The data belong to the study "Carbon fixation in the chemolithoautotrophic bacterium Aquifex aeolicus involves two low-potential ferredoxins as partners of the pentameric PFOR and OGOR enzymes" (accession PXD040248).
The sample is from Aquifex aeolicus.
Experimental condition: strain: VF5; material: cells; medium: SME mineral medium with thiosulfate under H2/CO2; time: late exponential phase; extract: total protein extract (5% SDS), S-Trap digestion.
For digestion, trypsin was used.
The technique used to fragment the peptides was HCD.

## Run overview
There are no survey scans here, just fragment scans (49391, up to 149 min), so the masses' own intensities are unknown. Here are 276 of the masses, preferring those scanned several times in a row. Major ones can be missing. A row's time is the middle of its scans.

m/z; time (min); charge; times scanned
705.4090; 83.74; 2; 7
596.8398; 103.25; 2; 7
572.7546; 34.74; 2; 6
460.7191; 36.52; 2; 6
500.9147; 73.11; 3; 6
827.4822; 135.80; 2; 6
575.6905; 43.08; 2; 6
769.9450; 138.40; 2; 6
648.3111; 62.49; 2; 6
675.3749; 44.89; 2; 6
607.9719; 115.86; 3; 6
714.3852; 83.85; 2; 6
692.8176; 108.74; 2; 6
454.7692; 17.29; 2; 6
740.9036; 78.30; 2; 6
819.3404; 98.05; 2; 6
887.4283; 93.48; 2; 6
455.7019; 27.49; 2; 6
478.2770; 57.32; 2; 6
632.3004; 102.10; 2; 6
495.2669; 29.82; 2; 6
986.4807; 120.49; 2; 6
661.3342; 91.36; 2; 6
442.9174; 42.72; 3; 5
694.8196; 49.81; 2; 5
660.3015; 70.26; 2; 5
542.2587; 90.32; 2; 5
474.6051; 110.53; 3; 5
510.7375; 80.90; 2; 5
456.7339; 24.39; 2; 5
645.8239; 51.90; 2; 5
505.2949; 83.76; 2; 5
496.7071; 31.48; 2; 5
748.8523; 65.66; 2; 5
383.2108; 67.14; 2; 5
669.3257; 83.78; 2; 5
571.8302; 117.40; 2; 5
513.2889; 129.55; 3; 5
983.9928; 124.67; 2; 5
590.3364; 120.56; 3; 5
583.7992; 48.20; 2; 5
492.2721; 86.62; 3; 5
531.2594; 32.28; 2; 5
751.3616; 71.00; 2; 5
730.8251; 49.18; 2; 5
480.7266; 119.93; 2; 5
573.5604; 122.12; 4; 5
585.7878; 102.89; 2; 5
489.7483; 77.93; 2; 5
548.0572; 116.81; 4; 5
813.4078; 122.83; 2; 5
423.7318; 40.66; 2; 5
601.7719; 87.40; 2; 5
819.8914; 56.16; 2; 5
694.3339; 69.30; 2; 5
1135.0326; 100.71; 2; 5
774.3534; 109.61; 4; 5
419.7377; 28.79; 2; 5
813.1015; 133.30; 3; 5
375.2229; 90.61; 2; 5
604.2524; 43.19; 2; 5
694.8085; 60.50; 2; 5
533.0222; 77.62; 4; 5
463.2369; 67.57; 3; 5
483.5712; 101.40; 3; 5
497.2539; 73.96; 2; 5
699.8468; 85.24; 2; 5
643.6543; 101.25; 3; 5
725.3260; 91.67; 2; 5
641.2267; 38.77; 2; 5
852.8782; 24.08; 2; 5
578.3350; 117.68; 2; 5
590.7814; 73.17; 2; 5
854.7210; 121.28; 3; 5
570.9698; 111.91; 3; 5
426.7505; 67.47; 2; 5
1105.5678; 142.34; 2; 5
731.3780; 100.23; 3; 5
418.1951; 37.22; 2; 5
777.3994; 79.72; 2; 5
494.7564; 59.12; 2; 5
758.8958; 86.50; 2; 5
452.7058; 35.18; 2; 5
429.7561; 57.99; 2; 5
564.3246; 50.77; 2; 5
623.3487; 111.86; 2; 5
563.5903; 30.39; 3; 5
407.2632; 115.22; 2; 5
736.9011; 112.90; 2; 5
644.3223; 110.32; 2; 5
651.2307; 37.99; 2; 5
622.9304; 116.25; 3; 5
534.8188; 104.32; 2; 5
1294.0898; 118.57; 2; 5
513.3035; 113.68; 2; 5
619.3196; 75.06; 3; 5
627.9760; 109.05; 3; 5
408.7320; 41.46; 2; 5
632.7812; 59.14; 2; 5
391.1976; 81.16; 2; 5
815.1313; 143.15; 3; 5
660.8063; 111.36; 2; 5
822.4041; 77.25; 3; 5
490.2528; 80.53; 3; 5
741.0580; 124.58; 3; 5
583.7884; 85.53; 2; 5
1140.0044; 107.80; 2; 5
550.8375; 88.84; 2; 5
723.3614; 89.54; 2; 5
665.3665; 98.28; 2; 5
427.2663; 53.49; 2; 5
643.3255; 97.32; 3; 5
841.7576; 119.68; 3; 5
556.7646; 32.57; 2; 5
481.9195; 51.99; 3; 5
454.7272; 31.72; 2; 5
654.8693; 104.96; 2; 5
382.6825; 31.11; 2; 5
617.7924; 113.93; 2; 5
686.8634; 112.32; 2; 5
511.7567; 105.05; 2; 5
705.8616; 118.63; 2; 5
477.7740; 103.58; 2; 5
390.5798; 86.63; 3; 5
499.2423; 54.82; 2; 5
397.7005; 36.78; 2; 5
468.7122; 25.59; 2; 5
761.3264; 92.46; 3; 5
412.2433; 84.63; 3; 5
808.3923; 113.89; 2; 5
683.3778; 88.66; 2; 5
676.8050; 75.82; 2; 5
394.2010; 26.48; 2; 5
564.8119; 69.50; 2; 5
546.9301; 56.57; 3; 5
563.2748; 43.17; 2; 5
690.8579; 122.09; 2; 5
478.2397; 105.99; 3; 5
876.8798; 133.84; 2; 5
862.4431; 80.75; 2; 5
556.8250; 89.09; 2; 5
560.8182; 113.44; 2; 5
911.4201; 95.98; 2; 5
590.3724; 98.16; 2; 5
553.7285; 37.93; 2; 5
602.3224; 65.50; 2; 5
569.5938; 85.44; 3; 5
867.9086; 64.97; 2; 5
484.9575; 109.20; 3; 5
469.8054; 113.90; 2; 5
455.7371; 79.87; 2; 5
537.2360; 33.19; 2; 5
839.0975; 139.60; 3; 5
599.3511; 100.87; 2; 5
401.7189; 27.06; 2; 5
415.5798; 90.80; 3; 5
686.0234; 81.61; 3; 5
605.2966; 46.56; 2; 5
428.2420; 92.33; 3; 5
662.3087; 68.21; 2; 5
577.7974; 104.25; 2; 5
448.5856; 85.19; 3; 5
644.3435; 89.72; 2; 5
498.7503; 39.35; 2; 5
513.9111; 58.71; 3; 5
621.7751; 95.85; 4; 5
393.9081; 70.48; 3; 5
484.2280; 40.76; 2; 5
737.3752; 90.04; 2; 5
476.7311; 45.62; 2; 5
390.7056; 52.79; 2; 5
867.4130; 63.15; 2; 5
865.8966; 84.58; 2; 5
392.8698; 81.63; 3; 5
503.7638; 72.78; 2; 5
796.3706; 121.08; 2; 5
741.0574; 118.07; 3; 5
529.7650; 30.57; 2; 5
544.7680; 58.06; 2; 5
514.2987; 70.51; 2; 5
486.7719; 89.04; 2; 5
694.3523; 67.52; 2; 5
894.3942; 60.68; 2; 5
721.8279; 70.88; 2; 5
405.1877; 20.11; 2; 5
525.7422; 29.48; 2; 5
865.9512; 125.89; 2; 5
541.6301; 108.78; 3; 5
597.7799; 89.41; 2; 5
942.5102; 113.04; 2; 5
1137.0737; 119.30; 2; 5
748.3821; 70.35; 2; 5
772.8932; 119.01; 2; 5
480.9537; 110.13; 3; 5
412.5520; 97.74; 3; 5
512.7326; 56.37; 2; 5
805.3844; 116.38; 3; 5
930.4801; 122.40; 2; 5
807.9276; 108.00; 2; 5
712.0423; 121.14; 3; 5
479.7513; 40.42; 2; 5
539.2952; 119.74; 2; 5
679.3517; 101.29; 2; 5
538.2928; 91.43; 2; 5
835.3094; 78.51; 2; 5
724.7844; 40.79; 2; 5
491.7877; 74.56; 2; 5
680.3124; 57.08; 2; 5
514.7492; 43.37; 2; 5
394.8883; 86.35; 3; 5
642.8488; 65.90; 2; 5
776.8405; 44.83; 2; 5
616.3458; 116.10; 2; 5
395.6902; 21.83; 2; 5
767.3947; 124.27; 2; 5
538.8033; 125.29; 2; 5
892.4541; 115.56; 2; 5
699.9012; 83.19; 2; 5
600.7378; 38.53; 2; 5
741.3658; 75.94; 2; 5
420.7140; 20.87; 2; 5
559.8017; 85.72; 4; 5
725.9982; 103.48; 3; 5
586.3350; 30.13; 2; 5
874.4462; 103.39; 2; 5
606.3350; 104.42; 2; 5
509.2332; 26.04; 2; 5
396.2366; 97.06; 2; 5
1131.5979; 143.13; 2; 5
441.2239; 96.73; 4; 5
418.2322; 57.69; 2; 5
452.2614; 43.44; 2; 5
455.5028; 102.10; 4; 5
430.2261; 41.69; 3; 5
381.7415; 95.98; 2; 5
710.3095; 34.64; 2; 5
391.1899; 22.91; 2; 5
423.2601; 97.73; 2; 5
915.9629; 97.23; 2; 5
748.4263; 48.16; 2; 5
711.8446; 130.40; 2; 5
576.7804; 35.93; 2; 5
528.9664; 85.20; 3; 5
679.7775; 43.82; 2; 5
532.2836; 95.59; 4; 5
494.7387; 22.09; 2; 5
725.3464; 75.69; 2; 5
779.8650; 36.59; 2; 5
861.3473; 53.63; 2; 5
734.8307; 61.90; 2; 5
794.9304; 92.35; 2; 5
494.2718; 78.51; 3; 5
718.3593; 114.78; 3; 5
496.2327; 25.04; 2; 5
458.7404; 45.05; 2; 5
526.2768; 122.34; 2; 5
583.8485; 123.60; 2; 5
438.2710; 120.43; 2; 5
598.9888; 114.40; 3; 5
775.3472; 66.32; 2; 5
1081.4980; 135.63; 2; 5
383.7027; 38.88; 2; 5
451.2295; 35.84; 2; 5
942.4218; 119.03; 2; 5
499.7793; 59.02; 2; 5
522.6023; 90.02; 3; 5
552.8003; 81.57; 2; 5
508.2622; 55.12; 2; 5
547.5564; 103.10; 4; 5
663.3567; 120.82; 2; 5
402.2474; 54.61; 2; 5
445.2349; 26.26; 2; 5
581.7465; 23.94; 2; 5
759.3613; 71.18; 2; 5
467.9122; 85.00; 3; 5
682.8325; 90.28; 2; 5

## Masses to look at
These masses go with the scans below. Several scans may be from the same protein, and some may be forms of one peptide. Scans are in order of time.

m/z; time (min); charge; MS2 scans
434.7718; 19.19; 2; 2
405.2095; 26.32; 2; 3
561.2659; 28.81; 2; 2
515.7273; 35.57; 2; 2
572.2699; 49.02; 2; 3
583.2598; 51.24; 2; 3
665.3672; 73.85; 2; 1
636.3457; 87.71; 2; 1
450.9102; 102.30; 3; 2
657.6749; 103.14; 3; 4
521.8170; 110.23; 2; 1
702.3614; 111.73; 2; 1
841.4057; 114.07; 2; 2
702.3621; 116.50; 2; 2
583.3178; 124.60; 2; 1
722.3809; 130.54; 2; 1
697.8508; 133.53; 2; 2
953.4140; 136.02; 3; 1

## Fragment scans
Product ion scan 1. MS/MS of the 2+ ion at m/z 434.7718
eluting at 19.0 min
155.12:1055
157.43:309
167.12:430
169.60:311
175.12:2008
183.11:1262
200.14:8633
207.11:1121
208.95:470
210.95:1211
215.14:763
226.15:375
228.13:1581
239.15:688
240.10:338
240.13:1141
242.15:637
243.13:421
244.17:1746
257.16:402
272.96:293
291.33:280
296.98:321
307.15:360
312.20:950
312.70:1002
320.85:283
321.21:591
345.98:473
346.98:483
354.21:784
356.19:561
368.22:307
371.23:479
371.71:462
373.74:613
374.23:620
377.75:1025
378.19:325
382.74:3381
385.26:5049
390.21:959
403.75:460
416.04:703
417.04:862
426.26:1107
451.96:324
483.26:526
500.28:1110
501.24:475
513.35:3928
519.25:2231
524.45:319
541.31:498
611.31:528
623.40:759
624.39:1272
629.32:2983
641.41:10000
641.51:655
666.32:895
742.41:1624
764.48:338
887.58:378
Plausible peptides: {"NIQKPLR": "very strong"}
From: Uncharacterized protein (aq_378, O66700)
Peaks accounted for: 175.12 [y1]; 200.14 [a2]; 226.15 [internal KP]; 228.13 [b2]; 257.16 [internal QK]; 312.70 [y5-NH3++]; 321.21 [y5++]; 354.21 [internal QKP]; 356.19 [b3]; 377.75 [y6++]; 385.26 [y3]; 426.26 [prec-NH3++]; 513.35 [y4]; 624.39 [y5-NH3]; 641.41 [y5]
Likely co-fragmented peptide: GALEQQPK/2 at m/z 435.74, with 242.15 [b3]; 244.17 [y2]; 500.28 [y4]; 629.32 [y5]; 742.41 [y6]

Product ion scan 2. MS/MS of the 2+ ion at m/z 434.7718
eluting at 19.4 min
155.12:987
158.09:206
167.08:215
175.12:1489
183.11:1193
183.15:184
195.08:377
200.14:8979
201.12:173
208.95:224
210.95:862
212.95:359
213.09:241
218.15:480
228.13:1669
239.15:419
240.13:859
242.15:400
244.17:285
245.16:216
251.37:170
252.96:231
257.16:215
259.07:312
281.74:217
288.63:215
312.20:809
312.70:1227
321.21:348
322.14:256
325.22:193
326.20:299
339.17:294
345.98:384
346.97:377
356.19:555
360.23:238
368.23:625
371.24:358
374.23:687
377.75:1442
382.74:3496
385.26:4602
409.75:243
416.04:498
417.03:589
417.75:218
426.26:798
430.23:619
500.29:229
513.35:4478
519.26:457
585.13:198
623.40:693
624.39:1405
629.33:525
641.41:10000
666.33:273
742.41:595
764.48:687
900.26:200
The same precursor as scan 1 and at about the same time. Shared peaks include that scan's b2, b3, y1, y3, y4, y5, y5++ and y6++.
Plausible peptides: {"NIQKPLR": "very strong"}
From: Uncharacterized protein (aq_378, O66700)
Peaks accounted for: 158.09 [y1-NH3]; 175.12 [y1]; 200.14 [a2]; 228.13 [b2]; 242.15 [internal IQ]; 257.16 [internal QK]; 312.70 [y5-NH3++]; 321.21 [y5++]; 339.17 [b3-NH3]; 356.19 [b3]; 368.23 [y3-NH3]; 377.75 [y6++]; 385.26 [y3]; 426.26 [prec-NH3++]; 513.35 [y4]; 624.39 [y5-NH3]; 641.41 [y5]

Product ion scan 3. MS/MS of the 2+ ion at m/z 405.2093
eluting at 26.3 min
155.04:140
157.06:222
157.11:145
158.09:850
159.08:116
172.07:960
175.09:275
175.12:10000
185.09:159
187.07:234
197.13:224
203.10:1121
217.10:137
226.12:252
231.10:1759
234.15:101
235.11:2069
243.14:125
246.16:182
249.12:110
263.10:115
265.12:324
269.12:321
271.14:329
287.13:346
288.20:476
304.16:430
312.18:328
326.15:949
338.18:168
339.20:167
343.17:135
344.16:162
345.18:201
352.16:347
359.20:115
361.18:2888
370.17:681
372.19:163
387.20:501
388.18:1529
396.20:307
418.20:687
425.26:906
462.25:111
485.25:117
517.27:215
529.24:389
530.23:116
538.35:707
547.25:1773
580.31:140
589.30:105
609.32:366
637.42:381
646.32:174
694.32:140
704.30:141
Plausible peptides: no peptide assigned

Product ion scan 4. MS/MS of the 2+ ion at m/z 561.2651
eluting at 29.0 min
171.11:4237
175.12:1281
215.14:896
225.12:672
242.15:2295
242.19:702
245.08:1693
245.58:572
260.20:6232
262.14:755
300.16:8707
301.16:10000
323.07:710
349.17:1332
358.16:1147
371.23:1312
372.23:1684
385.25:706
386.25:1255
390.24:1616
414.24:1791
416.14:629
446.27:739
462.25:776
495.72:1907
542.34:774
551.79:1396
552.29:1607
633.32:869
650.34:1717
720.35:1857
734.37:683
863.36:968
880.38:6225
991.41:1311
Plausible peptides: {"IQC(cam)SGNLSDK": "very strong"}
From: Uncharacterized protein (aq_378, O66700)
Peaks accounted for: 225.12 [b2-NH3]; 242.15 [b2]; 262.14 [y2]; 349.17 [y3]; 462.25 [y4]; 495.72 [y9-H2O++]; 633.32 [y6]; 720.35 [y7]; 863.36 [y8-NH3]; 880.38 [y8]; 991.41 [y9-NH3]

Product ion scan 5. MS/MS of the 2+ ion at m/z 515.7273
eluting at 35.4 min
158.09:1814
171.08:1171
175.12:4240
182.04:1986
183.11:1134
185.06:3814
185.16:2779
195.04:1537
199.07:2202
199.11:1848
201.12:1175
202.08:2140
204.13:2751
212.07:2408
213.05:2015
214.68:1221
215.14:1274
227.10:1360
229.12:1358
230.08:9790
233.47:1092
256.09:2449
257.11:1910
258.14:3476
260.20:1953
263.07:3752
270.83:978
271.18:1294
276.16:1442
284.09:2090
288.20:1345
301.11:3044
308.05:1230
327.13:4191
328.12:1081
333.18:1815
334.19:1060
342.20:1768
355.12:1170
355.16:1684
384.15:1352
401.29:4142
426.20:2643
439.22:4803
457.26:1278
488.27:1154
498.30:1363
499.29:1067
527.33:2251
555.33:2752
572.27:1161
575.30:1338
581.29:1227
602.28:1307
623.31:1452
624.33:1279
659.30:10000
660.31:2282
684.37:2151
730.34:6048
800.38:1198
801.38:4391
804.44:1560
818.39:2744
Plausible peptides: {"DNAAGYYEK": "very strong"}
From: Uncharacterized protein (aq_378, O66700)
Peaks accounted for: 202.08 [a2]; 212.07 [b2-H2O]; 213.05 [b2-NH3]; 230.08 [b2]; 258.14 [y2-H2O]; 276.16 [y2]; 284.09 [b3-NH3]; 301.11 [b3]; 355.12 [b4-NH3]; 384.15 [internal GYY]; 439.22 [y3]; 602.28 [y4]; 659.30 [y5]; 730.34 [y6]; 801.38 [y7]

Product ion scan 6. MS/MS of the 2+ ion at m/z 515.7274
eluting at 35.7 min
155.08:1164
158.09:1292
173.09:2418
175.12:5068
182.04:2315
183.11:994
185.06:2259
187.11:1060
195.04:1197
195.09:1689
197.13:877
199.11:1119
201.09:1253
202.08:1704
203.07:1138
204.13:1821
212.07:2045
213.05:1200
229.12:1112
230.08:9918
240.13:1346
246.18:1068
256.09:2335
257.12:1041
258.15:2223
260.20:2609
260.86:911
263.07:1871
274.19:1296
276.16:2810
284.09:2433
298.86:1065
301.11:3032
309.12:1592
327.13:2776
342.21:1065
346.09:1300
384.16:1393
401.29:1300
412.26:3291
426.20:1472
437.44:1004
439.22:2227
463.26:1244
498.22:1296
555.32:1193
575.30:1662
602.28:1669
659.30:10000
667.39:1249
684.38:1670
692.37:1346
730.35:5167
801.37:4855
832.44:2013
Same precursor as scan 5 and at about the same time. The peaks in common include scan 5's b2, b3, y2, y3, y4, y5 and y6.
Plausible peptides: {"DNAAGYYEK": "very strong"}
From: Uncharacterized protein (aq_378, O66700)
Peaks accounted for: 202.08 [a2]; 212.07 [b2-H2O]; 213.05 [b2-NH3]; 230.08 [b2]; 258.15 [y2-H2O]; 276.16 [y2]; 284.09 [b3-NH3]; 301.11 [b3]; 327.13 [internal YY]; 384.16 [internal GYY]; 439.22 [y3]; 602.28 [y4]; 659.30 [y5]; 730.35 [y6]

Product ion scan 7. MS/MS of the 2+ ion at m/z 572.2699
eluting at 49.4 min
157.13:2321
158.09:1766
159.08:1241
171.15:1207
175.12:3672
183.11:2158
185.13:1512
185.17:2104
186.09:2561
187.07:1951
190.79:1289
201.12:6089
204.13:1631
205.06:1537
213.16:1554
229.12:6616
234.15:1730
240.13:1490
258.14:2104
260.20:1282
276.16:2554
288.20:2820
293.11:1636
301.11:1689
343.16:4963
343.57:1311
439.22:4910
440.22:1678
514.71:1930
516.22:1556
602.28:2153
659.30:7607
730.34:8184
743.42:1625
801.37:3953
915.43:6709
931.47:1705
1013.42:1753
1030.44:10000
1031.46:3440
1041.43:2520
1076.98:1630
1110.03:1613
Against scan 6, the neutral mass is about 113.09 Da heavier. Shared peaks include scan 6's y2, y3, y4, y5 and y6. Moved by the same mass: scan 6's b2 to 343.16 (b3 here).
Plausible peptides: {"IDNAAGYYEK": "very strong"}
From: Uncharacterized protein (aq_378, O66700)
Peaks accounted for: 158.09 [internal NA-CO]; 186.09 [internal NA]; 201.12 [a2]; 229.12 [b2]; 258.14 [y2-H2O]; 276.16 [y2]; 293.11 [internal YE]; 301.11 [internal DNA]; 343.16 [b3]; 439.22 [y3]; 602.28 [y4]; 659.30 [y5]; 730.34 [y6]; 801.37 [y7]; 915.43 [y8]; 1013.42 [y9-NH3]; 1030.44 [y9]

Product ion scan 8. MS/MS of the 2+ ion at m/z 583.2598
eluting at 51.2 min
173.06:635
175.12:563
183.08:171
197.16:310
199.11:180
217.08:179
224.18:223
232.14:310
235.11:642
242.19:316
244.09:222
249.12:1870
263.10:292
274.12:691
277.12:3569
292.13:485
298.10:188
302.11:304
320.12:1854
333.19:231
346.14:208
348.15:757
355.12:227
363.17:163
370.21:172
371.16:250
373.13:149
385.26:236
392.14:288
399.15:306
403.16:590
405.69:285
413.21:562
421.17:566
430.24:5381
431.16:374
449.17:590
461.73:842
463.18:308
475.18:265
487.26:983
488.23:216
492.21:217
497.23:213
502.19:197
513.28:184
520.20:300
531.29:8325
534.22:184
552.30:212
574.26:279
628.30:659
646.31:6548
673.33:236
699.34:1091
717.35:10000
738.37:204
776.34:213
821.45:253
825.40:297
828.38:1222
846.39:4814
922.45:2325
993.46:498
Plausible peptides: no peptide assigned

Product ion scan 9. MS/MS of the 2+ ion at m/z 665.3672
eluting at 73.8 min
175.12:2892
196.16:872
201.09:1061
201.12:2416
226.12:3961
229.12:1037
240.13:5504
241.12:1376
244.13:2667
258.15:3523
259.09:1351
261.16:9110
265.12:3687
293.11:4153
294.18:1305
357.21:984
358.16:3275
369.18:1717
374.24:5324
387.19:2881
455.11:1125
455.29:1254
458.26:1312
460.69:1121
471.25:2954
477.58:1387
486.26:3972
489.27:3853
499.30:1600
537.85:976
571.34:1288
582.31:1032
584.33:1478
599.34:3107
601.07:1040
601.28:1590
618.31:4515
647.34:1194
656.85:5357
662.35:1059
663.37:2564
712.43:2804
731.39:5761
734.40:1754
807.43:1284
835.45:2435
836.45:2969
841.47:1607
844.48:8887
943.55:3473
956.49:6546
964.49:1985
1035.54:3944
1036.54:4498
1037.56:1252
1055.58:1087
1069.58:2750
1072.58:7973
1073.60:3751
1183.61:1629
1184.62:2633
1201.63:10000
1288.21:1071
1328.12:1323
Plausible peptides: {"KEEVLLEDINK": "very strong"}
From: Uncharacterized protein (aq_378, O66700)
Peaks accounted for: 201.12 [internal EV-CO]; 229.12 [internal EV]; 240.13 [b2-H2O]; 241.12 [b2-NH3]; 244.13 [y2-NH3]; 258.15 [b2]; 259.09 [internal EE]; 261.16 [y2]; 357.21 [y3-NH3]; 358.16 [internal EEV]; 369.18 [b3-H2O]; 374.24 [y3]; 387.19 [b3]; 455.29 [internal EVLL]; 458.26 [a4]; 471.25 [internal EEVL]; 486.26 [b4]; 489.27 [y4]; 571.34 [a5]; 582.31 [b5-NH3]; 599.34 [b5]; 601.28 [y5-NH3]; 618.31 [y5]; 656.85 [prec-NH3++]; 712.43 [b6]; 731.39 [y6]; 841.47 [b7]; 844.48 [y7]; 943.55 [y8]; 956.49 [b8]; 1055.58 [y9-NH3]; 1069.58 [b9]; 1072.58 [y9]; 1183.61 [b10]; 1184.62 [y10-NH3]; 1201.63 [y10]

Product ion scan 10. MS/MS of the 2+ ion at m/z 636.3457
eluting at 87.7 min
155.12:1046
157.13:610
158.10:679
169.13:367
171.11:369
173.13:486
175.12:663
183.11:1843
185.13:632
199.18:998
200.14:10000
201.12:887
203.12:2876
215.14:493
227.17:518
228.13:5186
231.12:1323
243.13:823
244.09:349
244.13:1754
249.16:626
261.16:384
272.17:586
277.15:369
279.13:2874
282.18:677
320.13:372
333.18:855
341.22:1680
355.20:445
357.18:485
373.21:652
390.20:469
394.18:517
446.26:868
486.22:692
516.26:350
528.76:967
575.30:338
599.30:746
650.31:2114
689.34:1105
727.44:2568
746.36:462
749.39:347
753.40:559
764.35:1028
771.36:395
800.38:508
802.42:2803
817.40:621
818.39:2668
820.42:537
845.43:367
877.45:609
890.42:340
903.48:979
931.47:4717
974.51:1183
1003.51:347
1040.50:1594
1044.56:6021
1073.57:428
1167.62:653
Plausible peptides: {"NIIIENEIGEK": "very strong"}
From: Uncharacterized protein (aq_378, O66700)
Peaks accounted for: 171.11 [internal IG]; 199.18 [internal II-CO]; 200.14 [a2]; 215.14 [internal IE-CO]; 227.17 [internal II]; 228.13 [b2]; 243.13 [internal IE]; 244.09 [internal EN]; 333.18 [y3]; 341.22 [b3]; 357.18 [internal IEN]; 446.26 [y4]; 486.22 [internal IENE]; 575.30 [y5]; 689.34 [y6]; 800.38 [y7-H2O]; 818.39 [y7]; 931.47 [y8]; 1044.56 [y9]

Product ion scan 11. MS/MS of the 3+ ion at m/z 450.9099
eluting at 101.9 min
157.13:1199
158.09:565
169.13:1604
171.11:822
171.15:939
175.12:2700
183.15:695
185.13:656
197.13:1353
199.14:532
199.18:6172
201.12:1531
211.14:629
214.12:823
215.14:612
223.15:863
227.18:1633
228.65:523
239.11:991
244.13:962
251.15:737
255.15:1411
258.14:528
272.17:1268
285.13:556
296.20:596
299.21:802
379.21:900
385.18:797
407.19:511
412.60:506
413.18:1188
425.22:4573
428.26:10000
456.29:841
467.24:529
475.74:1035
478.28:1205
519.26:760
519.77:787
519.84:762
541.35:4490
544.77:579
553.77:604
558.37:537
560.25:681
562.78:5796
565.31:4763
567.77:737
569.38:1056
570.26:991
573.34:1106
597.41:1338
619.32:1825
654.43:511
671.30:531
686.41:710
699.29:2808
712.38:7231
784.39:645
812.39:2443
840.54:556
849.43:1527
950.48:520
Plausible peptides: unassigned
A peptide near this m/z would explain some peaks: KDYYEILGVPR/3 at m/z 451.58, with 175.12 [y1]; 244.13 [b2]; 272.17 [y2]; 407.19 [b3]; 428.26 [y4]; 541.35 [y5]; 570.26 [b4]; 654.43 [y6]; 699.29 [b5]; 812.39 [b6]

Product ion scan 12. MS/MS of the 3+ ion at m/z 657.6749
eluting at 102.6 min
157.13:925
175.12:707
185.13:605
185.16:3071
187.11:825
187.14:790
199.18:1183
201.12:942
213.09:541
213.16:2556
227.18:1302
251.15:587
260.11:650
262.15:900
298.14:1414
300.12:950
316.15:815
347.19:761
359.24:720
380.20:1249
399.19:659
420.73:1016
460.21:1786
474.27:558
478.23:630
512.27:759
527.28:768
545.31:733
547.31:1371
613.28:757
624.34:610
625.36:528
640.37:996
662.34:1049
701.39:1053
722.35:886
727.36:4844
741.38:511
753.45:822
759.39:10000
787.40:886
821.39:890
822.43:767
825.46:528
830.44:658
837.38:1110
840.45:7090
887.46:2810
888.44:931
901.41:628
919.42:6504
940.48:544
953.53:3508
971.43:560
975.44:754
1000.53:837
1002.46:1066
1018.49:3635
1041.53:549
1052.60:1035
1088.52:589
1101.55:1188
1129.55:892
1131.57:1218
Plausible peptides: {"AEKPDSVILVC(cam)PDSLAEK": "strong"}
From: Uncharacterized protein (aq_378, O66700)
Peaks accounted for: 157.13 [internal LA-CO]; 185.13 [internal LA]; 185.16 [internal VI-CO]; 187.11 [internal SV]; 199.18 [internal IL-CO]; 201.12 [internal SL]; 213.09 [internal PD]; 213.16 [internal VI]; 227.18 [internal IL]; 260.11 [internal VC(cam)]; 298.14 [internal DSL-H2O]; 300.12 [internal PDS]; 316.15 [internal DSL]; 347.19 [y3]; 380.20 [y7++]; 399.19 [internal PDSV]; 420.73 [b8++]; 460.21 [y8++]; 512.27 [internal PDSVI]; 547.31 [y5]; 613.28 [internal PDSLAE]; 625.36 [internal PDSVIL]; 662.34 [y6]; 727.36 [b7]; 741.38 [y7-H2O]; 759.39 [y7]; 822.43 [b8-H2O]; 840.45 [b8]; 901.41 [y8-H2O]; 919.42 [y8]; 953.53 [b9]; 1018.49 [y9]; 1052.60 [b10]; 1131.57 [y10]

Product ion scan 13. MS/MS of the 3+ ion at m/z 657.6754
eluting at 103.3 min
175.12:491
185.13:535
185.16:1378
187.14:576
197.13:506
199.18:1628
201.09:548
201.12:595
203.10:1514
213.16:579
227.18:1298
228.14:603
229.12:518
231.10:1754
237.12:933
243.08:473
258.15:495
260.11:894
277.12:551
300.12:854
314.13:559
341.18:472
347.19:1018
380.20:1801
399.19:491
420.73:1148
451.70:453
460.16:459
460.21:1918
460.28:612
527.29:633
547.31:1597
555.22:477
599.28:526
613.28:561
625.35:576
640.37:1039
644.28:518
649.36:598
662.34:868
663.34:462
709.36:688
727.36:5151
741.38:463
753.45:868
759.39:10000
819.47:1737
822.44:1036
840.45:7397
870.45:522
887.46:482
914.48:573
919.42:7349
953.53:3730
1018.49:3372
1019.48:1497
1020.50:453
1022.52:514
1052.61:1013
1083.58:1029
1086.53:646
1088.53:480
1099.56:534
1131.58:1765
Same precursor as scan 12. The peaks in common include scan 12's y5, y6, y7, y7++, y8, y8++, y9 and y10.
Plausible peptides: {"AEKPDSVILVC(cam)PDSLAEK": "very strong"}
From: Uncharacterized protein (aq_378, O66700)
Peaks accounted for: 185.13 [internal LA]; 185.16 [internal VI-CO]; 199.18 [internal IL-CO]; 201.09 [b2]; 201.12 [internal SL]; 213.16 [internal VI]; 227.18 [internal IL]; 258.15 [y2-H2O]; 260.11 [internal VC(cam)]; 300.12 [internal PDS]; 341.18 [internal KPD]; 347.19 [y3]; 380.20 [y7++]; 399.19 [internal PDSV]; 420.73 [b8++]; 451.70 [y8-NH3++]; 460.21 [y8++]; 460.28 [y4]; 547.31 [y5]; 613.28 [internal PDSLAE]; 625.35 [internal PDSVIL]; 662.34 [y6]; 709.36 [b7-H2O]; 727.36 [b7]; 741.38 [y7-H2O]; 759.39 [y7]; 822.44 [b8-H2O]; 840.45 [b8]; 919.42 [y8]; 953.53 [b9]; 1018.49 [y9]; 1052.61 [b10]; 1131.58 [y10]

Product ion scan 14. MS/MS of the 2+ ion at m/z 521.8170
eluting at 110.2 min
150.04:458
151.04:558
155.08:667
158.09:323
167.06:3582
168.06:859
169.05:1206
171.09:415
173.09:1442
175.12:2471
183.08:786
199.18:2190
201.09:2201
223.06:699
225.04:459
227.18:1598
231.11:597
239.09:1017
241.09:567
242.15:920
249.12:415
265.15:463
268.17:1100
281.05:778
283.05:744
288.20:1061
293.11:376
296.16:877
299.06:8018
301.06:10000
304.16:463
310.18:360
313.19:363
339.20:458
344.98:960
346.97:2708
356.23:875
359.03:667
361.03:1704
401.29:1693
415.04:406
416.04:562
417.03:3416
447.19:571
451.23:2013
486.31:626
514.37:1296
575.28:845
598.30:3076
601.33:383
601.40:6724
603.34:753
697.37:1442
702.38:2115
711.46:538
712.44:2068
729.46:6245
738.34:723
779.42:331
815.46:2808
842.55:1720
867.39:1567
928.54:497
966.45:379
Plausible peptides: {"EAIQSLLLR": "very strong"}
From: Uncharacterized protein (aq_378, O66700)
Peaks accounted for: 158.09 [y1-NH3]; 173.09 [a2]; 175.12 [y1]; 183.08 [b2-H2O]; 201.09 [b2]; 288.20 [y2]; 296.16 [b3-H2O]; 313.19 [internal AIQ]; 356.23 [y6-H2O++]; 401.29 [y3]; 514.37 [y4]; 601.40 [y5]; 712.44 [y6-NH3]; 729.46 [y6]; 842.55 [y7]

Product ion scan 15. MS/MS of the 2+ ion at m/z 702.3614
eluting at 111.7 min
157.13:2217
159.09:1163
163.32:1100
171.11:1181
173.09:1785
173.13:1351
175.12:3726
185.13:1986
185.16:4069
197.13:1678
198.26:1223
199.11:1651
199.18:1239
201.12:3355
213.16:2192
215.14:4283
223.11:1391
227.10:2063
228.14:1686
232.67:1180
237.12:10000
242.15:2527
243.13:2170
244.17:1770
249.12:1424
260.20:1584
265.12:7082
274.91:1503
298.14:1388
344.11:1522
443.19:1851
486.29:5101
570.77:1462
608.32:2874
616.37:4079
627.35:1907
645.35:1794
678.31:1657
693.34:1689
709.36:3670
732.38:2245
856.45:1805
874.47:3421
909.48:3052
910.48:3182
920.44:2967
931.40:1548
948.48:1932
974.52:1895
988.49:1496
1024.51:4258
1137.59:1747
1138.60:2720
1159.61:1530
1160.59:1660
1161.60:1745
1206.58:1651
Plausible peptides: {"TYIDSLTGVYNR at M+2": "strong"}
From: diguanylate cyclase (aq_429, O66743)
Peaks accounted for: 175.12 [y1]; 237.12 [a2]; 265.12 [b2]; 608.32 [y5]; 693.34 [b6]; 709.36 [y6]; 909.48 [y8]; 910.48 [y8 13C]; 1024.51 [y9]; 1137.59 [y10]; 1138.60 [y10 13C]

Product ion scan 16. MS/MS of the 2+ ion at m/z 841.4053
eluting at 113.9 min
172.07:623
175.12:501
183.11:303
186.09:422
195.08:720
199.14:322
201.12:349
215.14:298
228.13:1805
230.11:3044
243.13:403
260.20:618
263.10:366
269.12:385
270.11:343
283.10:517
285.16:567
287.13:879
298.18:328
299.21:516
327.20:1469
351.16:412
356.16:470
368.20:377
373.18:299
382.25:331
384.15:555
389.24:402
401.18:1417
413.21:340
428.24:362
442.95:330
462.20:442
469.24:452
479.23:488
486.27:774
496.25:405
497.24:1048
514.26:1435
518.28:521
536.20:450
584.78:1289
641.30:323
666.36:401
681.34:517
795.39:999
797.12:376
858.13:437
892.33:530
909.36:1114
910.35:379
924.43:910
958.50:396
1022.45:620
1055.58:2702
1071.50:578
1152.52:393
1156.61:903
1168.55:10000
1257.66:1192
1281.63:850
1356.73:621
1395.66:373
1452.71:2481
Plausible peptides: {"TQGNLPFENYEEIK": "very strong"}
From: Uncharacterized protein (aq_378, O66700)
Peaks accounted for: 172.07 [internal GN]; 186.09 [internal QG]; 215.14 [internal EI-CO]; 228.13 [internal NL]; 230.11 [b2]; 243.13 [internal EI]; 260.20 [y2]; 269.12 [b3-H2O]; 270.11 [b3-NH3]; 285.16 [internal GNL]; 287.13 [b3]; 373.18 [a4]; 384.15 [b4-NH3]; 389.24 [y3]; 401.18 [b4]; 413.21 [internal QGNL]; 486.27 [a5]; 496.25 [b5-H2O]; 497.24 [b5-NH3]; 514.26 [b5]; 518.28 [y4]; 536.20 [internal ENYE]; 584.78 [y9++]; 681.34 [y5]; 795.39 [y6]; 924.43 [y7]; 1071.50 [y8]; 1168.55 [y9]; 1281.63 [y10]; 1395.66 [y11]; 1452.71 [y12]

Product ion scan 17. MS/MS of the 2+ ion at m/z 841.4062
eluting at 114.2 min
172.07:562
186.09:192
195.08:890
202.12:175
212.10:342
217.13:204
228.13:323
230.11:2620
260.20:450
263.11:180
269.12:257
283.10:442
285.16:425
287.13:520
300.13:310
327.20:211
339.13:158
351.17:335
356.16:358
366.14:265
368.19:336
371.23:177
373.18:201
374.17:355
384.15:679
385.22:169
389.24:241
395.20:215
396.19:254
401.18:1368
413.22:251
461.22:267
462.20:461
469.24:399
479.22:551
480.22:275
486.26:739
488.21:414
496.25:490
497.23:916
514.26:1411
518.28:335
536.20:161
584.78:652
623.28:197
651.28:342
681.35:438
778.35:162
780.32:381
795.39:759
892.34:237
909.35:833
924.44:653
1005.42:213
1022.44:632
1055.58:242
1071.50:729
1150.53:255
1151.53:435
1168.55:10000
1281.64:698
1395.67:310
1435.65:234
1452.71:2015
The same precursor as scan 16 and at about the same time. The peaks in common include scan 16's y6, y7, y8, y9, y9++, y10, y11 and y12.
Plausible peptides: {"TQGNLPFENYEEIK": "very strong"}
From: Uncharacterized protein (aq_378, O66700)
Peaks accounted for: 172.07 [internal GN]; 186.09 [internal QG]; 202.12 [a2]; 212.10 [b2-H2O]; 228.13 [internal NL]; 230.11 [b2]; 260.20 [y2]; 269.12 [b3-H2O]; 285.16 [internal GNL]; 287.13 [b3]; 300.13 [internal QGN]; 371.23 [y3-H2O]; 373.18 [a4]; 374.17 [internal PFE]; 384.15 [b4-NH3]; 389.24 [y3]; 401.18 [b4]; 413.22 [internal QGNL]; 486.26 [a5]; 488.21 [internal PFEN]; 496.25 [b5-H2O]; 497.23 [b5-NH3]; 514.26 [b5]; 518.28 [y4]; 536.20 [internal ENYE]; 584.78 [y9++]; 651.28 [internal PFENY]; 681.35 [y5]; 778.35 [y6-NH3]; 780.32 [internal PFENYE]; 795.39 [y6]; 924.44 [y7]; 1071.50 [y8]; 1150.53 [y9-H2O]; 1151.53 [y9-NH3]; 1168.55 [y9]; 1281.64 [y10]; 1395.67 [y11]; 1452.71 [y12]

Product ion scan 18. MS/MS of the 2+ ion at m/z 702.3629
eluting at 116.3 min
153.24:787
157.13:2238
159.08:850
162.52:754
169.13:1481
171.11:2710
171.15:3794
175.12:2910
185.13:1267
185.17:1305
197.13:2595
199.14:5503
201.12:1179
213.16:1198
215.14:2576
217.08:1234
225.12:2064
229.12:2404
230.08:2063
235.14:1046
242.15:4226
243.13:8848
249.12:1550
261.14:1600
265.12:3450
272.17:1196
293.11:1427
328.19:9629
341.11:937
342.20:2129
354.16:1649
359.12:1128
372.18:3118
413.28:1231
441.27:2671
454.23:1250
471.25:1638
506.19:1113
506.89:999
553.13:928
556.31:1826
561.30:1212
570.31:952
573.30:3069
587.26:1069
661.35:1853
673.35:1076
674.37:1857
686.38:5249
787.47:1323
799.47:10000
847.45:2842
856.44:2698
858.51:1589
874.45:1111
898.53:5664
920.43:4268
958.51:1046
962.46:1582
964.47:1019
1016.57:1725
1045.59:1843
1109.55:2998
Plausible peptides: {"GGDEFVIITEAPR": "very strong"}
From: diguanylate cyclase (aq_429, O66743)
Peaks accounted for: 175.12 [y1]; 230.08 [b3]; 272.17 [y2]; 341.11 [b4-H2O]; 359.12 [b4]; 506.19 [b5]; 573.30 [y5]; 686.38 [y6]; 799.47 [y7]; 898.53 [y8]; 1045.59 [y9]

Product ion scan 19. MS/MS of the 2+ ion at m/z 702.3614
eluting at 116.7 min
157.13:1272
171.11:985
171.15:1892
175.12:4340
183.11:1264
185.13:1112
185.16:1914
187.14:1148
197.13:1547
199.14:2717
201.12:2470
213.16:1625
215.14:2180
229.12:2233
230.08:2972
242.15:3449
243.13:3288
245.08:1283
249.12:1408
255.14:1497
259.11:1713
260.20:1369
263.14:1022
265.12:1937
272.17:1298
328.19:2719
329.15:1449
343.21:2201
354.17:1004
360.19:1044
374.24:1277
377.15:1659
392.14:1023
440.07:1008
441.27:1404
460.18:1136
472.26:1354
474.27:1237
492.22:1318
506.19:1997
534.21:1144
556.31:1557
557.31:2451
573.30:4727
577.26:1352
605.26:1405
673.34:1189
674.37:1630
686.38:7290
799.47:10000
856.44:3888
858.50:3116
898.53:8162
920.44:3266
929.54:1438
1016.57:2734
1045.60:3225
Same precursor as scan 18 and at about the same time. The peaks in common include that scan's b5, y1, y2, y5, y6, y7, y8 and y9.
Plausible peptides: {"GGDEFVIITEAPR": "very strong"}
From: diguanylate cyclase (aq_429, O66743)
Peaks accounted for: 175.12 [y1]; 230.08 [b3]; 255.14 [y2-NH3]; 272.17 [y2]; 343.21 [y3]; 392.14 [internal DEF]; 506.19 [b5]; 573.30 [y5]; 577.26 [a6]; 605.26 [b6]; 686.38 [y6]; 799.47 [y7]; 898.53 [y8]; 1045.60 [y9]

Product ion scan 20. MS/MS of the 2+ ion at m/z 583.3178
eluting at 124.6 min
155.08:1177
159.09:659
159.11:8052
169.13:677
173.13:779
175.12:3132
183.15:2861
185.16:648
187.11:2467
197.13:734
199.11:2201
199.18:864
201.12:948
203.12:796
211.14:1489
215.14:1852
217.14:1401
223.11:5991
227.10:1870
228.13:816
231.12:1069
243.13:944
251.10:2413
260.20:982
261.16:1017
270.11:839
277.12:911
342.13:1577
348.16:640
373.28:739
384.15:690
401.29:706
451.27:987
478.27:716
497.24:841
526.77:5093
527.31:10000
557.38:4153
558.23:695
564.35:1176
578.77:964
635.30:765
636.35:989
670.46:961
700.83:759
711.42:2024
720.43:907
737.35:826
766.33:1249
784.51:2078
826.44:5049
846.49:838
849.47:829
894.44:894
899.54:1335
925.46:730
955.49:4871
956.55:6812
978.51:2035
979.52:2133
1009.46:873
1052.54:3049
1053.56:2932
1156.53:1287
Plausible peptides: {"IPEDFLIYR": "very strong"}
From: Uncharacterized protein (aq_378, O66700)
Peaks accounted for: 175.12 [y1]; 183.15 [a2]; 211.14 [b2]; 342.13 [internal PED]; 451.27 [y3]; 526.77 [y8++]; 564.35 [y4]; 711.42 [y5]; 826.44 [y6]; 955.49 [y7]; 1052.54 [y8]

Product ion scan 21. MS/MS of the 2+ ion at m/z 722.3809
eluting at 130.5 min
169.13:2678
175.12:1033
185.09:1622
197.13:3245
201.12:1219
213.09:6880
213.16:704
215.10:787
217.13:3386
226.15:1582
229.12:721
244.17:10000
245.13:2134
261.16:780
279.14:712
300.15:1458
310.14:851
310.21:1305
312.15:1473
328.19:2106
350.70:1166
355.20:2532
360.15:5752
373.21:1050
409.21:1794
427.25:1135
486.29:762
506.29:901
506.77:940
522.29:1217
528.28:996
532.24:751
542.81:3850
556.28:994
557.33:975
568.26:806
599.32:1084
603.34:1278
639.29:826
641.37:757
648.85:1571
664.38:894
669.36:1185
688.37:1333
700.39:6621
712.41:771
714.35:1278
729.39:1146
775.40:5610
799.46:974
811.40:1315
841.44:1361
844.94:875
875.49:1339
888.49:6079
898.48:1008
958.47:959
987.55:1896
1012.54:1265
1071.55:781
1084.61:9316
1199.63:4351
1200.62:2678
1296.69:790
Plausible peptides: unidentified

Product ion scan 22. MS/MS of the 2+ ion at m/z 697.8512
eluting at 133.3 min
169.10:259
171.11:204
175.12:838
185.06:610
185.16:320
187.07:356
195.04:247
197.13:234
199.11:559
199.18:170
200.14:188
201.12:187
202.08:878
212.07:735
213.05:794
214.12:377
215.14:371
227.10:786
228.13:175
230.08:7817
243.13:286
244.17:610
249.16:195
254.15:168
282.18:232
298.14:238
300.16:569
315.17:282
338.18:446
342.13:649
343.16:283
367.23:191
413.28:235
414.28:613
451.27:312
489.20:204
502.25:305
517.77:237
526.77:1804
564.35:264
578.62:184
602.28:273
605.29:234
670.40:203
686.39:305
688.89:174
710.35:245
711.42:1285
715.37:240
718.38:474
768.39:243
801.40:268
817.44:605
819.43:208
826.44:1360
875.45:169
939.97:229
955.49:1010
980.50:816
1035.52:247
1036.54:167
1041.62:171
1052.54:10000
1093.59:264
Relative to scan 20, this peptide measures about 229.07 Da heavier. Recurring here: scan 20's y1, y3, y4, y5, y6, y7, y8 and y8++.
Plausible peptides: {"DNIPEDFLIYR": "very strong"}
From: Uncharacterized protein (aq_378, O66700)
Peaks accounted for: 175.12 [y1]; 199.11 [internal PE-CO]; 200.14 [internal NI-CO]; 202.08 [a2]; 212.07 [b2-H2O]; 213.05 [b2-NH3]; 227.10 [internal PE]; 228.13 [internal NI]; 230.08 [b2]; 315.17 [a3]; 338.18 [y2]; 342.13 [internal PED]; 343.16 [b3]; 451.27 [y3]; 489.20 [internal PEDF]; 517.77 [y8-H2O++]; 526.77 [y8++]; 564.35 [y4]; 602.28 [internal PEDFL]; 711.42 [y5]; 715.37 [internal PEDFLI]; 826.44 [y6]; 955.49 [y7]; 1035.52 [y8-NH3]; 1052.54 [y8]

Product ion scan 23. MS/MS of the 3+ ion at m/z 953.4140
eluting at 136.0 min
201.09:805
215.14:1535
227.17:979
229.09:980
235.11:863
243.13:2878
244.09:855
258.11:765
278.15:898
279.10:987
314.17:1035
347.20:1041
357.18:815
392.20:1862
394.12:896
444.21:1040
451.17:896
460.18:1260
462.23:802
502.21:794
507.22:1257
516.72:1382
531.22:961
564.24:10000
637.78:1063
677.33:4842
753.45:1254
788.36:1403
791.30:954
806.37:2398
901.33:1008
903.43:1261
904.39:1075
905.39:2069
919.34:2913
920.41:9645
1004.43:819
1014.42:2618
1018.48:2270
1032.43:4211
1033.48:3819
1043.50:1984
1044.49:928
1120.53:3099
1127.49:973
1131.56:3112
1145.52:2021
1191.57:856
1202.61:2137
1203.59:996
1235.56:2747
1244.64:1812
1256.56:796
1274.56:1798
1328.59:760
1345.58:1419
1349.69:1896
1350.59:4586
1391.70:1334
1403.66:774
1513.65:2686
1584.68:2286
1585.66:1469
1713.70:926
Plausible peptides: {"EDKEC(cam)EQILEAYDDSINEIGDNMK": "very strong"}
From: Uncharacterized protein (aq_378, O66700)
Peaks accounted for: 201.09 [internal EA]; 215.14 [internal LE-CO]; 227.17 [internal IL]; 235.11 [internal AY]; 243.13 [internal LE]; 244.09 [internal NE]; 258.11 [internal EQ]; 278.15 [y2]; 279.10 [internal YD]; 314.17 [internal LEA]; 357.18 [internal INE]; 392.20 [y3]; 394.12 [internal YDD]; 444.21 [internal SINE]; 451.17 [b7-H2O++]; 460.18 [b7++]; 502.21 [b4]; 507.22 [y4]; 516.72 [b8++]; 531.22 [internal C(cam)EQI]; 564.24 [y5]; 637.78 [b10++]; 677.33 [y6]; 788.36 [y7-H2O]; 791.30 [b6]; 806.37 [y7]; 901.33 [b7-H2O]; 905.39 [y16-NH3++]; 919.34 [b7]; 920.41 [y8]; 1004.43 [a8]; 1014.42 [b8-H2O]; 1032.43 [b8]; 1033.48 [y9]; 1120.53 [y10]; 1127.49 [b9-H2O]; 1145.52 [b9]; 1235.56 [y11]; 1256.56 [b10-H2O]; 1274.56 [b10]; 1328.59 [b11-NH3]; 1345.58 [b11]; 1350.59 [y12]; 1513.65 [y13]; 1584.68 [y14]; 1713.70 [y15]

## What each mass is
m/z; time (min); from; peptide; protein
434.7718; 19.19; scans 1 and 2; NIQKPLR; Uncharacterized protein (O66700)
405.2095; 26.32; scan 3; unknown; -
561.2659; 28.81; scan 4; IQC(cam)SGNLSDK; Uncharacterized protein (O66700)
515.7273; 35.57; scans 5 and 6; DNAAGYYEK; Uncharacterized protein (O66700)
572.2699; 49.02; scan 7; IDNAAGYYEK; Uncharacterized protein (O66700)
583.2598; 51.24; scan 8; unknown; -
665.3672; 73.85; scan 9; KEEVLLEDINK; Uncharacterized protein (O66700)
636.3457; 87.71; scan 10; NIIIENEIGEK; Uncharacterized protein (O66700)
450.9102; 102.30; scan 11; unknown; -
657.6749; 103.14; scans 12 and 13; AEKPDSVILVC(cam)PDSLAEK; Uncharacterized protein (O66700)
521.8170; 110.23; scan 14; EAIQSLLLR; Uncharacterized protein (O66700)
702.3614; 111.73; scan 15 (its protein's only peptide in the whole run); TYIDSLTGVYNR at M+2; diguanylate cyclase (O66743) (rests on one peptide)
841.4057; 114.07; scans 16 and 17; TQGNLPFENYEEIK; Uncharacterized protein (O66700)
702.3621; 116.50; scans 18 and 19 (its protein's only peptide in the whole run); GGDEFVIITEAPR; diguanylate cyclase (O66743) (rests on one peptide)
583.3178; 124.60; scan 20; IPEDFLIYR; Uncharacterized protein (O66700)
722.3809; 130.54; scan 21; unknown; -
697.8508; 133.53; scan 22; DNIPEDFLIYR; Uncharacterized protein (O66700)
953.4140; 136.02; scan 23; EDKEC(cam)EQILEAYDDSINEIGDNMK; Uncharacterized protein (O66700)

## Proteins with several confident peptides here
- Scans 1, 2, 4, 5, 6, 7, 9, 10, 12, 13, 14, 16, 17, 20, 22 and 23: 12 peptides of Uncharacterized protein (aq_378, O66700). These scans cover residues 39-56, 65-88, 204-210, 232-255, 288-308, 343-353, 381-391 and 444-452 of its 453 residues.
- Scans 15, 18 and 19: 2 peptides of diguanylate cyclase (aq_429, O66743). These scans cover residues 89-100 and 168-180 of its 246 residues.